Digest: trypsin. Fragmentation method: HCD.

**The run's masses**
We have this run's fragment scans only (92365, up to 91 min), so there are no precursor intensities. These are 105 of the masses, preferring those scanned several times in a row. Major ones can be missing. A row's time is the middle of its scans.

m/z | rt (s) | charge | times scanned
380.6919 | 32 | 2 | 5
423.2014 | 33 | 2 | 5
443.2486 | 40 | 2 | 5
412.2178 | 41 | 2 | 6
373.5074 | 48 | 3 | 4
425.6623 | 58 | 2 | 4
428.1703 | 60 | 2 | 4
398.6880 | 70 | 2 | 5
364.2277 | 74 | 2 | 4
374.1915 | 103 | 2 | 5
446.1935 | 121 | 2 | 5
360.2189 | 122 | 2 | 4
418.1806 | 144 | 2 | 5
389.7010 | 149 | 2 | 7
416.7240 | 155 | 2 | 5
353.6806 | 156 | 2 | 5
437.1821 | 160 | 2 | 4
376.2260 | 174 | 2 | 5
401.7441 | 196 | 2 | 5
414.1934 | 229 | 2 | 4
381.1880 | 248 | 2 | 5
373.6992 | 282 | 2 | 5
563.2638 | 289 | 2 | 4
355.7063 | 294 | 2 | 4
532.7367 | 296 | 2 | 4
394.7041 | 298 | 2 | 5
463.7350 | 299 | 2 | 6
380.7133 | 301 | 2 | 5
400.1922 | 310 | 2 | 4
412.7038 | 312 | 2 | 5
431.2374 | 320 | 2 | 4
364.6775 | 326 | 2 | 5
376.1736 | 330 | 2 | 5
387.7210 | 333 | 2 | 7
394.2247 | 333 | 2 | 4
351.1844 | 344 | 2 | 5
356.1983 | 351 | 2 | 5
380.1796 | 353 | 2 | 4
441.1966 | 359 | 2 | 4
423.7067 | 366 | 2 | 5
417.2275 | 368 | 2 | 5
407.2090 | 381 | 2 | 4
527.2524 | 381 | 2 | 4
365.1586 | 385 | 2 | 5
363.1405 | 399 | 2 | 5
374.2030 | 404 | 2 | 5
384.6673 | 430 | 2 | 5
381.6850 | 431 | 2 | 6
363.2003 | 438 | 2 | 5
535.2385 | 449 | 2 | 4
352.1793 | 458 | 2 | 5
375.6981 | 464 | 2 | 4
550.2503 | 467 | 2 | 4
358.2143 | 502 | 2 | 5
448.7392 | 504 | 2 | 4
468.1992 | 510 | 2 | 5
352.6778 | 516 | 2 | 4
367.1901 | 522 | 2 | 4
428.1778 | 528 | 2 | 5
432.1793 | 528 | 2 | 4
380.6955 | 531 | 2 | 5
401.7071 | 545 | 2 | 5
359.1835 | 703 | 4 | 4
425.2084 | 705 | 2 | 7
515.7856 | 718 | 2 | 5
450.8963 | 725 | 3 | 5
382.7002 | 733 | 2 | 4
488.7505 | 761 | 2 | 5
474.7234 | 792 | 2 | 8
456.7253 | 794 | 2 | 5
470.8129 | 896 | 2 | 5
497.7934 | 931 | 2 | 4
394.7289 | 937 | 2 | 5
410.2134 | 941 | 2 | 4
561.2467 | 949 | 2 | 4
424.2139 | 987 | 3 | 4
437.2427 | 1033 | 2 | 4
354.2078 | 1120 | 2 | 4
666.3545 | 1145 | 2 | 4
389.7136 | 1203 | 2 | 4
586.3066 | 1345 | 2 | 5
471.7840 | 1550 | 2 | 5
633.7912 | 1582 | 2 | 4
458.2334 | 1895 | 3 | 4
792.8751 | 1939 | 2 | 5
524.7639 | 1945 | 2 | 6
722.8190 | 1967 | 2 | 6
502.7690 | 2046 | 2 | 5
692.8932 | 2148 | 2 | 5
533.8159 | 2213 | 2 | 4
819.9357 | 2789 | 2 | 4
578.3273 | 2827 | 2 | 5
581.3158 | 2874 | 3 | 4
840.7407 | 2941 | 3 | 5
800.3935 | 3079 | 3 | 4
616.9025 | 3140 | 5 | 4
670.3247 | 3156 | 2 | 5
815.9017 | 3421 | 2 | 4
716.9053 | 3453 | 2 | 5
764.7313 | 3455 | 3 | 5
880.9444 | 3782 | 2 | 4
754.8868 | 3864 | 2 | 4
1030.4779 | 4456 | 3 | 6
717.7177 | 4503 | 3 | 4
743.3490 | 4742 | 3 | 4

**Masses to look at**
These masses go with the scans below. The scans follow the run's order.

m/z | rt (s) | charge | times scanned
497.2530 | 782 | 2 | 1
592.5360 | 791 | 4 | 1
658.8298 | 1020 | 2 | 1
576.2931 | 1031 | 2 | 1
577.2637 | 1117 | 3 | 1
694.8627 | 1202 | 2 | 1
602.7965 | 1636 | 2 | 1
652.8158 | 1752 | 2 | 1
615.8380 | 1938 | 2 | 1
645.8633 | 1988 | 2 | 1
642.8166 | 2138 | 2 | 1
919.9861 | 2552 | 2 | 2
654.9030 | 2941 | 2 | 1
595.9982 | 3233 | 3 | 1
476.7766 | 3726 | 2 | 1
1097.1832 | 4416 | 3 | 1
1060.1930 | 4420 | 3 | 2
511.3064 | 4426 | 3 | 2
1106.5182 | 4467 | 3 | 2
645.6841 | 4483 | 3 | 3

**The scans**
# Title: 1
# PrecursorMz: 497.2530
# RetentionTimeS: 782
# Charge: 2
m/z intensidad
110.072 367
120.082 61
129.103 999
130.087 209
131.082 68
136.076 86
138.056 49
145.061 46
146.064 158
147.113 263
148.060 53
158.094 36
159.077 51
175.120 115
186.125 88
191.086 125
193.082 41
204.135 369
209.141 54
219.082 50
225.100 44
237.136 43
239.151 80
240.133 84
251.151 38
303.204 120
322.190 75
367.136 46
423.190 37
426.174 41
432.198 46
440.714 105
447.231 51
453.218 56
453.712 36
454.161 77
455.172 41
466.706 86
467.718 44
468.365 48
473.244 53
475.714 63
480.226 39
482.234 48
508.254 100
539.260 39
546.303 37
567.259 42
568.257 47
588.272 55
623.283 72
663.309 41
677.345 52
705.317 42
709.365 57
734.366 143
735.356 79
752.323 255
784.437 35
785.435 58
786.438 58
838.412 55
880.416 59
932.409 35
Marked peaks: 120.08 [immonium F]; 158.09 [y1-NH3]; 175.12 [y1]; 322.19 [y2]; 432.20 [y7-NH3++]; 440.71 [y7++]; 508.25 [y4]; 623.28 [y5]; 752.32 [y6]; 880.42 [y7]
Candidate: IKEDEGFR, 95%

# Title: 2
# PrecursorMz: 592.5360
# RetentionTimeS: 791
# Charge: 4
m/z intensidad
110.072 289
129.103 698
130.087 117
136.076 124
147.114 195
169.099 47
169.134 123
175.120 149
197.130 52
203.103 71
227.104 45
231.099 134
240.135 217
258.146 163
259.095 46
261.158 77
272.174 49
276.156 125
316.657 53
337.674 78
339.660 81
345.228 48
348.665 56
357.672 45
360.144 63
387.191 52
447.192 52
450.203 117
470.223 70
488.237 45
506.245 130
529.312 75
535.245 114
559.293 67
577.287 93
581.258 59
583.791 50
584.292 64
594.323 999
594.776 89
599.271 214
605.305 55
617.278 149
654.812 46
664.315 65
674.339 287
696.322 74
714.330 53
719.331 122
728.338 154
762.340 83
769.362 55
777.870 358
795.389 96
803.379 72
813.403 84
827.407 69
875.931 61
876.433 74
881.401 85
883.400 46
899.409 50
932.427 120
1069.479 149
Marked peaks: 110.07 [immonium H]; 129.10 [y1-H2O]; 130.09 [y1-NH3]; 147.11 [y1]; 169.10 [int. PA]; 169.13 [int. PV-CO]; 197.13 [int. PV]; 203.10 [y3++]; 227.10 [int. EP]; 231.10 [int. TE]; 240.14 [b2-H2O]; 258.15 [b2]; 259.10 [int. EE]; 276.16 [y2]; 337.67 [y6++]; 348.67 [b6-H2O++]; 357.67 [b6++]; 360.14 [int. TEE]; 387.19 [y3-H2O]; 470.22 [b4-H2O]; 488.24 [b4]; 506.25 [y4]; 535.25 [y9++]; 577.29 [y5]; 584.29 [y15+++]; 599.27 [b5-H2O]; 617.28 [b5]; 654.81 [y11-H2O++]; 674.34 [y6]; 696.32 [b6-H2O]; 714.33 [b6]; 719.33 [y12-H2O++]; 728.34 [y12++]; 769.36 [y13-NH3++]; 777.87 [y13++]; 795.39 [b7-H2O]; 803.38 [y7]; 813.40 [b7]; 827.41 [y14++]; 875.93 [y15++]; 876.43 [y15++ iso1]; 932.43 [y8]; 1069.48 [y9]
Candidate: EKTEEPVVEEKHEEPATEEK, 99%

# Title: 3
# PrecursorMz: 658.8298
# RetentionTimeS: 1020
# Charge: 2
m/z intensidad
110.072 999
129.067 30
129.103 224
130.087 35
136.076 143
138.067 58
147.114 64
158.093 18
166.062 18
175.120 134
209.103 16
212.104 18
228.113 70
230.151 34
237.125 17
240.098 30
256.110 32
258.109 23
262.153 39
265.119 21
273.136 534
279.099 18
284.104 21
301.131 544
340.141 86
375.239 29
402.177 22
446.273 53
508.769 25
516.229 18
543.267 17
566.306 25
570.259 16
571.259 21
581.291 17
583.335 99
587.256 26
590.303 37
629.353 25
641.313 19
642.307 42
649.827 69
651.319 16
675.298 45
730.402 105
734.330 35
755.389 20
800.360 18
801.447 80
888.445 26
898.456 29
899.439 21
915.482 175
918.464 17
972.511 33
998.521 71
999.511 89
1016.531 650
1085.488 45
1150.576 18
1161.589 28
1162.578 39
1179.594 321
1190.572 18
Marked peaks: 110.07 [immonium H]; 136.08 [immonium Y]; 158.09 [y1-NH3]; 175.12 [y1]; 209.10 [int. HA]; 237.13 [int. YT-CO]; 262.15 [y2]; 265.12 [int. YT]; 273.14 [a2]; 301.13 [b2]; 375.24 [y3]; 402.18 [b3]; 446.27 [y4]; 508.77 [y9++]; 516.23 [b4]; 566.31 [y5-NH3]; 581.29 [y10-H2O++]; 583.34 [y5]; 587.26 [b5]; 590.30 [y10++]; 649.83 [prec-H2O++]; 730.40 [y6]; 734.33 [b6]; 801.45 [y7]; 898.46 [y8-NH3]; 915.48 [y8]; 998.52 [y9-H2O]; 999.51 [y9-NH3]; 1016.53 [y9]; 1161.59 [y10-H2O]; 1162.58 [y10-NH3]; 1179.59 [y10]
Candidate: HYTNAFHALSR, 99%

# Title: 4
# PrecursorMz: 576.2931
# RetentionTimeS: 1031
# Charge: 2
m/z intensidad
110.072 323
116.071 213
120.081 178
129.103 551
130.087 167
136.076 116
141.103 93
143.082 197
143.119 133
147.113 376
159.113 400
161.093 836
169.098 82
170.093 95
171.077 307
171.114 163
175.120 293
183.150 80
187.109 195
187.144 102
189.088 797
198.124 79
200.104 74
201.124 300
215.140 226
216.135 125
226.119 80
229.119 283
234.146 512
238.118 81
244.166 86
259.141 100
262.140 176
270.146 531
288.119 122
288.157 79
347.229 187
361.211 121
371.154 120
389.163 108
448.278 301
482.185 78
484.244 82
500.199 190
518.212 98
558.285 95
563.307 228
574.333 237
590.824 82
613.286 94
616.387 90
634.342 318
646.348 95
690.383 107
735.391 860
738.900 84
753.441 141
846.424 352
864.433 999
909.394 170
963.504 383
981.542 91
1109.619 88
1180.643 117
Marked peaks: 129.10 [y1-H2O]; 130.09 [y1-NH3]; 147.11 [y1]; 159.11 [int. SV-CO]; 161.09 [a2]; 169.10 [int. SV-H2O]; 171.08 [b2-H2O]; 187.11 [int. SV]; 187.14 [int. TI-CO]; 189.09 [b2]; 201.12 [int. IS]; 215.14 [int. TI]; 216.14 [y2-H2O]; 229.12 [int. VE]; 234.15 [y2]; 270.15 [b3-H2O]; 288.12 [int. TAD]; 288.16 [b3]; 347.23 [y3]; 448.28 [y4]; 563.31 [y5]; 634.34 [y6]; 735.39 [y7]; 846.42 [y8-H2O]; 864.43 [y8]; 963.50 [y9]
Candidate: TSVETADTISK, 99%

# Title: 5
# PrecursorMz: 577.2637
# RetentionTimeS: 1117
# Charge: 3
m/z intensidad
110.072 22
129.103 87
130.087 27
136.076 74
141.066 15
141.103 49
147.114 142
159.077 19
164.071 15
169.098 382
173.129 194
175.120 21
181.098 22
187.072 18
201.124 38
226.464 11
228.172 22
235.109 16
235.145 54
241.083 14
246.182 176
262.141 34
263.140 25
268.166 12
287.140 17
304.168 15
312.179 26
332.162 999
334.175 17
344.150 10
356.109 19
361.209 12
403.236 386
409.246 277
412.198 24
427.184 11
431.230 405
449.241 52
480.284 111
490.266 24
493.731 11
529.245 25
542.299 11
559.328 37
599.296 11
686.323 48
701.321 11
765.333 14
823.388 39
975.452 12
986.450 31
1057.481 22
Marked peaks: 110.07 [immonium H]; 136.08 [immonium Y]; 173.13 [a2]; 175.12 [y1]; 201.12 [b2]; 312.18 [y2]; 412.20 [y7++]; 493.73 [y8++]; 529.25 [y9++]; 686.32 [y6]; 765.33 [y13++]; 823.39 [y7]; 986.45 [y8]; 1057.48 [y9]
Candidate: SLEEDVAYHTTGDHR, 90%

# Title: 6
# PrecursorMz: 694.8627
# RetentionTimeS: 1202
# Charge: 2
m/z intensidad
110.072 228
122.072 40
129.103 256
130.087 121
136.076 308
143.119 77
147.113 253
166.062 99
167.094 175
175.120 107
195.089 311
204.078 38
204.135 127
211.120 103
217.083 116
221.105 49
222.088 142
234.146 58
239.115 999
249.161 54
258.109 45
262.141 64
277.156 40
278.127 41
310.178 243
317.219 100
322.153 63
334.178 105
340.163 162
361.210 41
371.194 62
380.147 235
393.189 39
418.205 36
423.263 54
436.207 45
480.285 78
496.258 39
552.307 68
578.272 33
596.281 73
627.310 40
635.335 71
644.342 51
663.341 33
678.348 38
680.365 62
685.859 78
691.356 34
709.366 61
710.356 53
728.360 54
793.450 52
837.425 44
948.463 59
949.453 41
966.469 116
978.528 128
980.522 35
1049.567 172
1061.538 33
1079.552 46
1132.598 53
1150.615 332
Marked peaks: 110.07 [immonium H]; 129.10 [y1-H2O]; 130.09 [y1-NH3]; 136.08 [immonium Y]; 147.11 [y1]; 211.12 [a2]; 221.11 [b2-H2O]; 239.12 [b2]; 249.16 [int. IY-CO]; 258.11 [int. QE]; 277.16 [int. IY]; 310.18 [y2]; 322.15 [b3-H2O]; 340.16 [b3]; 371.19 [int. LQE]; 393.19 [b4-H2O]; 423.26 [y3]; 552.31 [y4]; 578.27 [b6-H2O]; 596.28 [b6]; 635.34 [y11-H2O++]; 644.34 [y11++]; 663.34 [y5-NH3]; 680.37 [y5]; 685.86 [prec-H2O++]; 691.36 [b7-H2O]; 709.37 [b7]; 793.45 [y6]; 837.43 [b8]; 948.46 [b9-H2O]; 966.47 [b9]; 978.53 [y8]; 1049.57 [y9]; 1061.54 [b10-H2O]; 1079.55 [b10]; 1132.60 [y10-H2O]; 1150.62 [y10]
Candidate: THTAGQLQEIYK, 99%

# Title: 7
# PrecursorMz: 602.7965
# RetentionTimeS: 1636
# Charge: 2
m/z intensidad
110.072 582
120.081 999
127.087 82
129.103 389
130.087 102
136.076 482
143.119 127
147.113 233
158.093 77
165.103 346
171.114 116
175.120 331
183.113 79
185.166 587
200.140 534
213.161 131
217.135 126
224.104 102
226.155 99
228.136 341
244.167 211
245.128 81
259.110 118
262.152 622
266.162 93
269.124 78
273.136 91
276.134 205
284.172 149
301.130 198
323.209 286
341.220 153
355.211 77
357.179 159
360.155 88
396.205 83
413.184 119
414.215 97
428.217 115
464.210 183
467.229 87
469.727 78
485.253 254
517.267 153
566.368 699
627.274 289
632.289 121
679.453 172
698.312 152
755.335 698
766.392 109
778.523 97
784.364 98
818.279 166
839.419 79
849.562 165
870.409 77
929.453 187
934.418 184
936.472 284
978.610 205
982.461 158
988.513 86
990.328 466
Marked peaks: 110.07 [immonium H]; 120.08 [immonium F]; 129.10 [y1-H2O]; 130.09 [y1-NH3]; 136.08 [immonium Y]; 147.11 [y1]; 259.11 [b2-NH3]; 266.16 [y2-H2O]; 276.13 [b2]; 284.17 [y2]; 355.21 [y3]; 485.25 [y4-NH3]; 766.39 [y6]; 929.45 [y7]
Candidate: FQYTYFAHK, 90%

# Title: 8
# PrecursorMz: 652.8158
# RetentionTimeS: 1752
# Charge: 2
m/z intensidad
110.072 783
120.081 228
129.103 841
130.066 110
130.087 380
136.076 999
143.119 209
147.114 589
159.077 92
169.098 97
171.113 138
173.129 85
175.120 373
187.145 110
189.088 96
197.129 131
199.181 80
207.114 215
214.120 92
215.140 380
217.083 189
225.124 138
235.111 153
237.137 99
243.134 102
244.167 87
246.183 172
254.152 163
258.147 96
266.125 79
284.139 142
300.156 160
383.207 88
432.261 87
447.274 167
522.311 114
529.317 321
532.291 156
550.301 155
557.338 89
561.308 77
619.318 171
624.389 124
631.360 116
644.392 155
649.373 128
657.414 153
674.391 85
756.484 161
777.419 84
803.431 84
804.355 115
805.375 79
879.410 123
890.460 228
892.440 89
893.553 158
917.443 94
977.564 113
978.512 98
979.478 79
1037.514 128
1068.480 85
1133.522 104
Marked peaks: 129.10 [y1-H2O]; 130.09 [y1-NH3]; 143.12 [a2]; 147.11 [y1]; 171.11 [b2]; 258.15 [b3]; 804.36 [y8]; 917.44 [y9]; 1133.52 [y11]
Candidate: VASELDAMGGPEK isolated at M+1, 65%; alternatively another sequence or form, 35%

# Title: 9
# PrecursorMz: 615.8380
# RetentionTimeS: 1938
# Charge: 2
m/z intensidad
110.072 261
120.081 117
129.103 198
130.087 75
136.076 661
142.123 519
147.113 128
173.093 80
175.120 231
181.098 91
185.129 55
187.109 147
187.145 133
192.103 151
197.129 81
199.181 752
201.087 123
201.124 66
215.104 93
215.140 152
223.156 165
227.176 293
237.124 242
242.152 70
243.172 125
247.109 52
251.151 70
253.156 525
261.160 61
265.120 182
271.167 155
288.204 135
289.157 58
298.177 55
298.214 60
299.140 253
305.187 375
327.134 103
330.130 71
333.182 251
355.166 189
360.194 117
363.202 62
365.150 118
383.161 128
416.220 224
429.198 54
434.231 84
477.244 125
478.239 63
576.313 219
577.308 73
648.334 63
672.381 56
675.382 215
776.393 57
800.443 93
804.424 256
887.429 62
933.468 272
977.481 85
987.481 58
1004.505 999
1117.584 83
Marked peaks: 175.12 [y1]; 199.18 [a2]; 227.18 [b2]; 298.21 [b3]; 330.13 [int. AEE]; 363.20 [y3]; 429.20 [int. AEEV]; 477.24 [y4]; 576.31 [y5]; 675.38 [y6]; 804.42 [y7]; 933.47 [y8]; 987.48 [y9-NH3]; 1004.51 [y9]; 1117.58 [y10]
Candidate: IIAEEVVNSTR, 99%

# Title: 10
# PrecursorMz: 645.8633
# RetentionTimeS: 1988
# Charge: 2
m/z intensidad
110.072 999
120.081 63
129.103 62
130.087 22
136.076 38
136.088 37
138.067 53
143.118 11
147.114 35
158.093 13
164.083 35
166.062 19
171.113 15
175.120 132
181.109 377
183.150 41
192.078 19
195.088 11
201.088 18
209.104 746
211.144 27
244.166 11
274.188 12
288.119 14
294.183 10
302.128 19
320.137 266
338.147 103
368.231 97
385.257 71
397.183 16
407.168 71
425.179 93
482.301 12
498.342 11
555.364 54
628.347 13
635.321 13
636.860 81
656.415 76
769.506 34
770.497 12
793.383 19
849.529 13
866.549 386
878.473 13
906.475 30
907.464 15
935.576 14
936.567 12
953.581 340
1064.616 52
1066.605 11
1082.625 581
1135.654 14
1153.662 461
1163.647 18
Marked peaks: 110.07 [immonium H]; 143.12 [int. GL-CO]; 158.09 [y1-NH3]; 171.11 [int. GL]; 175.12 [y1]; 181.11 [a2]; 183.15 [int. PI-CO]; 201.09 [int. AE]; 209.10 [b2]; 211.14 [int. PI]; 288.12 [int. AES]; 320.14 [b3-H2O]; 338.15 [b3]; 368.23 [y3-NH3]; 385.26 [y3]; 397.18 [a4]; 407.17 [b4-H2O]; 425.18 [b4]; 482.30 [int. PITGL]; 498.34 [y4]; 555.36 [y5]; 635.32 [b6]; 636.86 [prec-H2O++]; 656.42 [y6]; 793.38 [b8]; 849.53 [y8-NH3]; 866.55 [y8]; 878.47 [a9]; 906.48 [b9]; 935.58 [y9-H2O]; 953.58 [y9]; 1064.62 [y10-H2O]; 1082.63 [y10]; 1135.65 [y11-H2O]; 1153.66 [y11]
Candidate: HAESPITGLPIR, 99%

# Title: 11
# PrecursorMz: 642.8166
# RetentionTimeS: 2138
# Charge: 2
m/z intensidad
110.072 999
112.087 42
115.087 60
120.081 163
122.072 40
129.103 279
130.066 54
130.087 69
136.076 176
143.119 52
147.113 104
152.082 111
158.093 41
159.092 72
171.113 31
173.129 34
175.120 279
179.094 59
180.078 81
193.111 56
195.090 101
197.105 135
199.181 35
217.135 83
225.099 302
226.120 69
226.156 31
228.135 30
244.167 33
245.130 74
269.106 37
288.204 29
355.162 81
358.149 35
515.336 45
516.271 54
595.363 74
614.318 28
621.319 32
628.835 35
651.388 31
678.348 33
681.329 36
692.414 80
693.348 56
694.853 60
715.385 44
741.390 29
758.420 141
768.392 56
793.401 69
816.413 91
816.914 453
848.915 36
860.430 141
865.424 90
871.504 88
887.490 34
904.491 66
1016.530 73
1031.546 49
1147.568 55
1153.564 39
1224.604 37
Marked peaks: 110.07 [immonium H]; 112.09 [immonium R-NH3]; 158.09 [y1-NH3]; 175.12 [y1]; 269.11 [b2]; 887.49 [y7]; 1016.53 [y8]; 1147.57 [y9]
Candidate: HMEIIEEIDR, 50%; alternatively another sequence or form, 50%

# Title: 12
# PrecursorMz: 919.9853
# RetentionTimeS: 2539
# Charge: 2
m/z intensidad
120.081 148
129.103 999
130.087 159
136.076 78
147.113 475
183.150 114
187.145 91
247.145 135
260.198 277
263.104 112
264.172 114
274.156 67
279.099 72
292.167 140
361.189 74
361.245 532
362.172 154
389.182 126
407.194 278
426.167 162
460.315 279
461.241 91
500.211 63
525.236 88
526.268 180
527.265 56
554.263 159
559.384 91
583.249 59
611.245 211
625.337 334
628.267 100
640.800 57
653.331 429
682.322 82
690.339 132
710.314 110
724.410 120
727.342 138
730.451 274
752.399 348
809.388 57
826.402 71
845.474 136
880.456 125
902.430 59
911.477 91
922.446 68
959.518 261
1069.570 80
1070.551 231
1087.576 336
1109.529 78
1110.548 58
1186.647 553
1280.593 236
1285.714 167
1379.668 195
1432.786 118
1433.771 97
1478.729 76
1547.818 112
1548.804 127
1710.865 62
Marked peaks: 120.08 [immonium F]; 129.10 [y1-H2O]; 130.09 [y1-NH3]; 136.08 [immonium Y]; 147.11 [y1]; 247.15 [int. FV]; 260.20 [y2]; 263.10 [int. DF]; 264.17 [a2]; 274.16 [b2-H2O]; 279.10 [int. YD]; 292.17 [b2]; 361.25 [y3]; 362.17 [int. DFV]; 389.18 [b3-H2O]; 407.19 [b3]; 426.17 [int. YDF]; 460.32 [y4]; 461.24 [int. DFVV]; 525.24 [int. YDFV]; 526.27 [a4]; 554.26 [b4]; 559.38 [y5]; 625.34 [a5]; 640.80 [b11++]; 653.33 [b5]; 690.34 [b12++]; 724.41 [a6]; 730.45 [y7]; 752.40 [b6]; 845.47 [y8]; 880.46 [b7]; 911.48 [prec-NH3++]; 959.52 [y9]; 1069.57 [y10-H2O]; 1070.55 [y10-NH3]; 1087.58 [y10]; 1109.53 [b9]; 1186.65 [y11]; 1280.59 [b11]; 1285.71 [y12]; 1379.67 [b12]; 1432.79 [y13]; 1478.73 [b13]; 1547.82 [y14]; 1710.87 [y15]
Candidate: KYDFVVQNDGNVVTLK, 99%

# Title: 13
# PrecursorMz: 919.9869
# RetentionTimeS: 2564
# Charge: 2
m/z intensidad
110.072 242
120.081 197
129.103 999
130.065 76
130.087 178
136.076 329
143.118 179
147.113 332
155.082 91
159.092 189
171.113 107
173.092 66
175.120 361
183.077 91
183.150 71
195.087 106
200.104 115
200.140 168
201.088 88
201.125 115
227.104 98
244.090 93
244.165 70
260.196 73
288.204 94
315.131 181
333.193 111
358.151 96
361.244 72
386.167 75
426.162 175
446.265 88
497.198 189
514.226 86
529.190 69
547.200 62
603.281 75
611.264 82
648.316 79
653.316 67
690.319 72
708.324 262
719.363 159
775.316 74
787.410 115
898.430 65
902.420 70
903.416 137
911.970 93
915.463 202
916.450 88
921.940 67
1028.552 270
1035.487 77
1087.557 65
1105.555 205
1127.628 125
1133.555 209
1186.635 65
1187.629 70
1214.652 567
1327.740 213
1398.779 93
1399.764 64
Same precursor as scan 12 and at about the same time. The peaks in common include that scan's y1, y2, y3, y10 and y11.
Marked peaks: 120.08 [immonium F]; 129.10 [y1-H2O]; 130.09 [y1-NH3]; 136.08 [immonium Y]; 147.11 [y1]; 260.20 [y2]; 361.24 [y3]; 1087.56 [y10]; 1186.64 [y11]; 1187.63 [y11 iso1]
Candidate: KYDFVVQNDGNVVTLK, 90%

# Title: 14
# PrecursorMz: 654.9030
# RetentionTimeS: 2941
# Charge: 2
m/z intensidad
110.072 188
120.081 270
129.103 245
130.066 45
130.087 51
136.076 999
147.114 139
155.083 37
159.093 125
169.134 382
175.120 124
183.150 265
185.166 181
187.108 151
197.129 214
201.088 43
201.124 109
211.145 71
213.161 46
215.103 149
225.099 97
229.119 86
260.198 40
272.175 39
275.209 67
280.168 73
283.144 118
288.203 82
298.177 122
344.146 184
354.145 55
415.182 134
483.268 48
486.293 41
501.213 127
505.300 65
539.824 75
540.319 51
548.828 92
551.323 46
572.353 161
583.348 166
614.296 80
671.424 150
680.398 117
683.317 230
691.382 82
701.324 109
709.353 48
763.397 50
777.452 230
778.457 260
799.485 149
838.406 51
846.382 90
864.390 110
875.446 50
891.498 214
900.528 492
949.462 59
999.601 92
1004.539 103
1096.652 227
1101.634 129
Marked peaks: 175.12 [y1]; 185.17 [a2]; 213.16 [b2]; 280.17 [int. PVT-H2O]; 288.20 [y2]; 298.18 [int. PVT]; 539.82 [y10-H2O++]; 540.32 [y10-NH3++]; 548.83 [y10++]; 572.35 [y5]; 671.42 [y6]; 799.49 [y7]; 900.53 [y8]; 999.60 [y9]; 1096.65 [y10]
Candidate: LVPVTQVANVIR, 99%

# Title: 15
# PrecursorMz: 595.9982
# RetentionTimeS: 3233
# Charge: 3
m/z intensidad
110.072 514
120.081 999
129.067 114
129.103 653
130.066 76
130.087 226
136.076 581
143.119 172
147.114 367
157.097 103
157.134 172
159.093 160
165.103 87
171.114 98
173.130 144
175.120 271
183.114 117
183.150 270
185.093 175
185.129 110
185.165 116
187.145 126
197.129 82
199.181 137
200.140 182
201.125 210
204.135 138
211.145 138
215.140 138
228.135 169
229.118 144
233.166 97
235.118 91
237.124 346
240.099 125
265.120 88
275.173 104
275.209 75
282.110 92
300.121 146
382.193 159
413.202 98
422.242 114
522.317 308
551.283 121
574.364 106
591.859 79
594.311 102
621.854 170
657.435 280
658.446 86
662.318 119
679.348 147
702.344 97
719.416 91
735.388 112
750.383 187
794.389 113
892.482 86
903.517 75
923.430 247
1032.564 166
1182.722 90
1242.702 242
Marked peaks: 129.10 [y1-H2O]; 130.09 [y1-NH3]; 147.11 [y1]; 201.13 [a2]; 229.12 [b2]; 275.21 [y2]; 413.20 [b4-H2O]; 574.36 [y5]; 621.85 [y11++]; 903.52 [y8]; 1032.56 [y9]; 1242.70 [y11]
Candidate: IDTTIPIEDTIGELKK, 90%
Likely co-fragmented peptide: MIHPTVDELAQEFAGK, 3+, precursor 595.97. Ions: 204.14 [y2]; 275.17 [y3]; 382.19 [b3]; 422.24 [y4]; 551.28 [y5]; 679.35 [y6]; 750.38 [y7]; 794.39 [b7]; 923.43 [b8]

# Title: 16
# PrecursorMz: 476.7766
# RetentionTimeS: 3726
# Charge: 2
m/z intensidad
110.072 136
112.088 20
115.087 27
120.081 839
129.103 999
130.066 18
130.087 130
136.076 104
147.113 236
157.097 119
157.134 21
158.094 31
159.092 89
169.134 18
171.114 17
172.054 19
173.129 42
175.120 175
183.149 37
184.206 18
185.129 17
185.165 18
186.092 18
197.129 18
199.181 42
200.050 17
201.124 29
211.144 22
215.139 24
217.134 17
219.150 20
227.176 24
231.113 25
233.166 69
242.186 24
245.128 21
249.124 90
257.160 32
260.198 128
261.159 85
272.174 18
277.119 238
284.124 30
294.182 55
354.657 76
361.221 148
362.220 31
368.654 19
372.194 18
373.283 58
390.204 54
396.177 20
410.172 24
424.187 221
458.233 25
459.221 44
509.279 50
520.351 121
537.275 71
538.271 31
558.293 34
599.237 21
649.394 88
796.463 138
Marked peaks: 120.08 [immonium F]; 129.10 [a2]; 130.09 [y1-NH3]; 147.11 [y1]; 157.10 [b2]; 199.18 [int. LI-CO]; 227.18 [int. LI]; 233.17 [int. FL-CO]; 242.19 [y2-H2O]; 249.12 [int. FE-CO]; 260.20 [y2]; 261.16 [int. FL]; 277.12 [int. FE]; 372.19 [int. EFL-H2O]; 373.28 [y3]; 390.20 [int. EFL]; 424.19 [int. FEF]; 520.35 [y4]; 537.28 [int. FEFL]; 649.39 [y5]; 796.46 [y6]
Candidate: GVFEFLIK, 99%

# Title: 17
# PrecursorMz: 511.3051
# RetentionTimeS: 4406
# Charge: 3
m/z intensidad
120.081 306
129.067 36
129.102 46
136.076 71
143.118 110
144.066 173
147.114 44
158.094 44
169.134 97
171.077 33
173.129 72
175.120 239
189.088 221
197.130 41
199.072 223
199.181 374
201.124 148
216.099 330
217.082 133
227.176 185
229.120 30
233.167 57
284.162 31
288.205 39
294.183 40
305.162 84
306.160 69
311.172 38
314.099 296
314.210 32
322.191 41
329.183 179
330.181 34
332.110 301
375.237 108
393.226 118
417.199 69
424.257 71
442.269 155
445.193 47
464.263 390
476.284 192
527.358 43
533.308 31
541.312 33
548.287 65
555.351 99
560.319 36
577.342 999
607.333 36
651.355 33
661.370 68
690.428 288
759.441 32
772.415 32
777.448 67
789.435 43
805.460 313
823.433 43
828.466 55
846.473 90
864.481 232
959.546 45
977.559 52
Marked peaks: 158.09 [y1-NH3]; 175.12 [y1]; 199.18 [a2]; 227.18 [b2]; 288.21 [y2]; 311.17 [int. ISQ-H2O]; 314.21 [b3]; 329.18 [int. ISQ]; 375.24 [y3]; 424.26 [b4-H2O]; 442.27 [b4]; 476.28 [y4]; 527.36 [a5]; 555.35 [b5]; 759.44 [y7-H2O]; 777.45 [y7]; 846.47 [y8-H2O]; 864.48 [y8]; 959.55 [y9-H2O]; 977.56 [y9]
Candidate: LISQIISSLTTSLR, 99%
Likely co-fragmented peptide: DTDILAAFR, 2+, precursor 511.27. Ions: 217.08 [b2]; 322.19 [y2]; 332.11 [b3]; 393.23 [y3]; 445.19 [b4]; 464.26 [y4]; 805.46 [y7]

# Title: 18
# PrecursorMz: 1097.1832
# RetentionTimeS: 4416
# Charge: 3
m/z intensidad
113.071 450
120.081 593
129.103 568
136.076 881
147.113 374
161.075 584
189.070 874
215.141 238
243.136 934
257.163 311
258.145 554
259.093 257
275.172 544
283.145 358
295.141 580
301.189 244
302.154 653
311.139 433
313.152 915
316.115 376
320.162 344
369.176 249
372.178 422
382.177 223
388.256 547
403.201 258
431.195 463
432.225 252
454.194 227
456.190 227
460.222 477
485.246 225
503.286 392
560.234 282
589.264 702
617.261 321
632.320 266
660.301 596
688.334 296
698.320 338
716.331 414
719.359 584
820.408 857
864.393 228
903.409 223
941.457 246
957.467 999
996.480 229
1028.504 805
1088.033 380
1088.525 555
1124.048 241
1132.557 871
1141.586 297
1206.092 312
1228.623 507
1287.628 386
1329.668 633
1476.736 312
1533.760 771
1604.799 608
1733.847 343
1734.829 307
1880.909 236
Marked peaks: 120.08 [immonium F]; 129.10 [y1-H2O]; 136.08 [immonium Y]; 147.11 [y1]; 161.08 [a2]; 189.07 [b2]; 215.14 [int. LE-CO]; 243.14 [int. LE]; 257.16 [y2-H2O]; 258.15 [y2-NH3]; 259.09 [int. EE]; 275.17 [y2]; 283.15 [int. YF-CO]; 295.14 [int. PSQ-H2O]; 302.15 [b3]; 311.14 [int. YF]; 313.15 [int. PSQ]; 316.12 [int. EEG]; 320.16 [int. GVY]; 372.18 [int. LEE]; 382.18 [int. YFA]; 388.26 [y3]; 403.20 [a4]; 431.20 [b4]; 460.22 [int. PSQF]; 503.29 [y4]; 589.26 [a6]; 617.26 [b6]; 660.30 [int. PSQFEA]; 688.33 [a7]; 698.32 [b7-H2O]; 716.33 [b7]; 719.36 [y6]; 820.41 [y7]; 957.47 [y8]; 996.48 [y18-NH3++]; 1028.50 [y9]; 1088.03 [y20-H2O++]; 1088.53 [y20-NH3++]; 1132.56 [y21++]; 1141.59 [y10]; 1206.09 [y22++]; 1228.62 [y11]; 1329.67 [y12]; 1476.74 [y13]; 1533.76 [y14]; 1604.80 [y15]; 1733.85 [y16]; 1880.91 [y17]
Candidate: GMLEEGVYFAPSQFEAGFTSLAHTSEDIQK, 99%

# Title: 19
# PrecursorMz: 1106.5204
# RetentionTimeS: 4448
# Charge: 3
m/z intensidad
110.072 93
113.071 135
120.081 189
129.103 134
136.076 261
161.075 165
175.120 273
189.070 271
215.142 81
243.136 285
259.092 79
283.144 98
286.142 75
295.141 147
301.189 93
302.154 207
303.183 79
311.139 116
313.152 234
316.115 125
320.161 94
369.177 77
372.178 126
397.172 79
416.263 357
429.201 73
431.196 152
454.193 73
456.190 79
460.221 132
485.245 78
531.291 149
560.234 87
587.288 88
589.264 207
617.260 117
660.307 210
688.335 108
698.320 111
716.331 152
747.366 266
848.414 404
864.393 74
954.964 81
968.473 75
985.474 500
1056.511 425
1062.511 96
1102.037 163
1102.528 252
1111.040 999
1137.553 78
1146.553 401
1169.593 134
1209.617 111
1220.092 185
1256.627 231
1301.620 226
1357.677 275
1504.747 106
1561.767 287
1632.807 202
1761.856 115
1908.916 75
Marked peaks: none made
Candidate: unknown

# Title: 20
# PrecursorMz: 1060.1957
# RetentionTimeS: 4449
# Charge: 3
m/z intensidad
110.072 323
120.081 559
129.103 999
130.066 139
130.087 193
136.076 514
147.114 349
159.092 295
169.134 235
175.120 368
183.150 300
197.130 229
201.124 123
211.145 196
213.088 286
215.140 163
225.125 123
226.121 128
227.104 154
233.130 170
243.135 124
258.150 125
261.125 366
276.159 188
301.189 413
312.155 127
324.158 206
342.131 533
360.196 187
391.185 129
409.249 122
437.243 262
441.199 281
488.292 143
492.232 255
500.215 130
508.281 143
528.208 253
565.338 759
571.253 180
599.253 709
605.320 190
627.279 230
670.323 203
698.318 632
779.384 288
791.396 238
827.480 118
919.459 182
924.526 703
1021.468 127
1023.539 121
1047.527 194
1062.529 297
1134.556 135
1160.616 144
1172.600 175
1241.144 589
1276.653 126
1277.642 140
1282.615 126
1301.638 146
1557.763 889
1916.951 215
Marked peaks: 129.10 [y1-H2O]; 130.07 [y2-NH3++]; 130.09 [y1-NH3]; 136.08 [immonium Y]; 147.11 [y1]; 159.09 [immonium W]; 169.13 [a2]; 197.13 [b2]; 213.09 [int. PD]; 215.14 [int. LT]; 225.13 [int. EI-H2O]; 227.10 [int. PE]; 233.13 [int. PY-CO]; 243.14 [int. EI]; 258.15 [y2-H2O]; 261.13 [int. PY]; 276.16 [y2]; 312.16 [b3]; 324.16 [int. PPE]; 342.13 [int. PDE]; 360.20 [int. PYV]; 391.19 [y3]; 437.24 [int. PPEI]; 441.20 [b4]; 488.29 [int. KPYV]; 492.23 [y4]; 528.21 [int. PDEW]; 565.34 [int. PPEIK]; 599.25 [int. PDEWA]; 605.32 [y5]; 627.28 [b5]; 670.32 [a6]; 698.32 [b6]; 779.38 [y13++]; 791.40 [y6]; 919.46 [y7]; 1021.47 [b9]; 1047.53 [y8]; 1134.56 [b10]; 1160.62 [y9]; 1241.14 [y21++]; 1276.65 [y22++]; 1557.76 [y13]; 1916.95 [y16]
Candidate: VPDEWAPPEIKPYVPGENLQQWLTDEK, 99%

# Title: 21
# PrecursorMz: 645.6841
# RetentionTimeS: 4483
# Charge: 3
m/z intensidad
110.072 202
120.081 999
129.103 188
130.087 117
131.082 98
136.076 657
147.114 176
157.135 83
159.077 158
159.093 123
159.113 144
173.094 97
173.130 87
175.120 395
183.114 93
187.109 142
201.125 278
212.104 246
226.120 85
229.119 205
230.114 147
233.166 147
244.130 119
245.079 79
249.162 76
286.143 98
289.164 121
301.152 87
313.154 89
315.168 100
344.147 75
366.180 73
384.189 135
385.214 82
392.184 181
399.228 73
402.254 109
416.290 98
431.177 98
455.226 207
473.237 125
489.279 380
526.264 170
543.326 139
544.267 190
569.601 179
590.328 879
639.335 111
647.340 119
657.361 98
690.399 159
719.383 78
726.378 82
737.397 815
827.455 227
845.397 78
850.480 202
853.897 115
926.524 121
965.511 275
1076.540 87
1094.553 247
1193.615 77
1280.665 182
Marked peaks: 110.07 [immonium H]; 120.08 [immonium F]; 136.08 [immonium Y]; 175.12 [y1]; 201.13 [a2]; 229.12 [b2]; 392.18 [b3]; 543.33 [y5]; 690.40 [y6]; 827.46 [y7]; 926.52 [y8]
Candidate: LDYLDLYLVHFPVATR, 90%
Likely co-fragmented peptide: ASAATAAISVEDLFTSLNR, 3+, precursor 646.34. Ions: 159.08 [b2]; 230.11 [b3]; 289.16 [y2]; 301.15 [b4]; 473.24 [b6]; 489.28 [y4]; 590.33 [y5]; 657.36 [b8]; 737.40 [y6]; 850.48 [y7]; 965.51 [y8]; 1094.55 [y9]; 1193.62 [y10]

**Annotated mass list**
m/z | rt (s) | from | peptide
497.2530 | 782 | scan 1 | IKEDEGFR
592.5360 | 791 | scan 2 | EKTEEPVVEEKHEEPATEEK
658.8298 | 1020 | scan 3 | HYTNAFHALSR
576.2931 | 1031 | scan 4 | TSVETADTISK
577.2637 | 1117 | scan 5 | SLEEDVAYHTTGDHR
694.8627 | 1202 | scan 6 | THTAGQLQEIYK
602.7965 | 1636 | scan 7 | FQYTYFAHK
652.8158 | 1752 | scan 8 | VASELDAMGGPEK isolated at M+1 (uncertain)
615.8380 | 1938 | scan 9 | IIAEEVVNSTR
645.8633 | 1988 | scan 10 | HAESPITGLPIR
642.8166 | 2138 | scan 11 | HMEIIEEIDR (uncertain)
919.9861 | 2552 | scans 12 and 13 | KYDFVVQNDGNVVTLK
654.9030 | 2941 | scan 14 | LVPVTQVANVIR
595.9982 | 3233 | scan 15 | IDTTIPIEDTIGELKK
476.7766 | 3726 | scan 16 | GVFEFLIK
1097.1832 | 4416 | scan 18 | GMLEEGVYFAPSQFEAGFTSLAHTSEDIQK
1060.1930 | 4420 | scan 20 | VPDEWAPPEIKPYVPGENLQQWLTDEK
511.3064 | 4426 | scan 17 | LISQIISSLTTSLR
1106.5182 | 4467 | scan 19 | not assigned
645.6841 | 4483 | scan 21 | LDYLDLYLVHFPVATR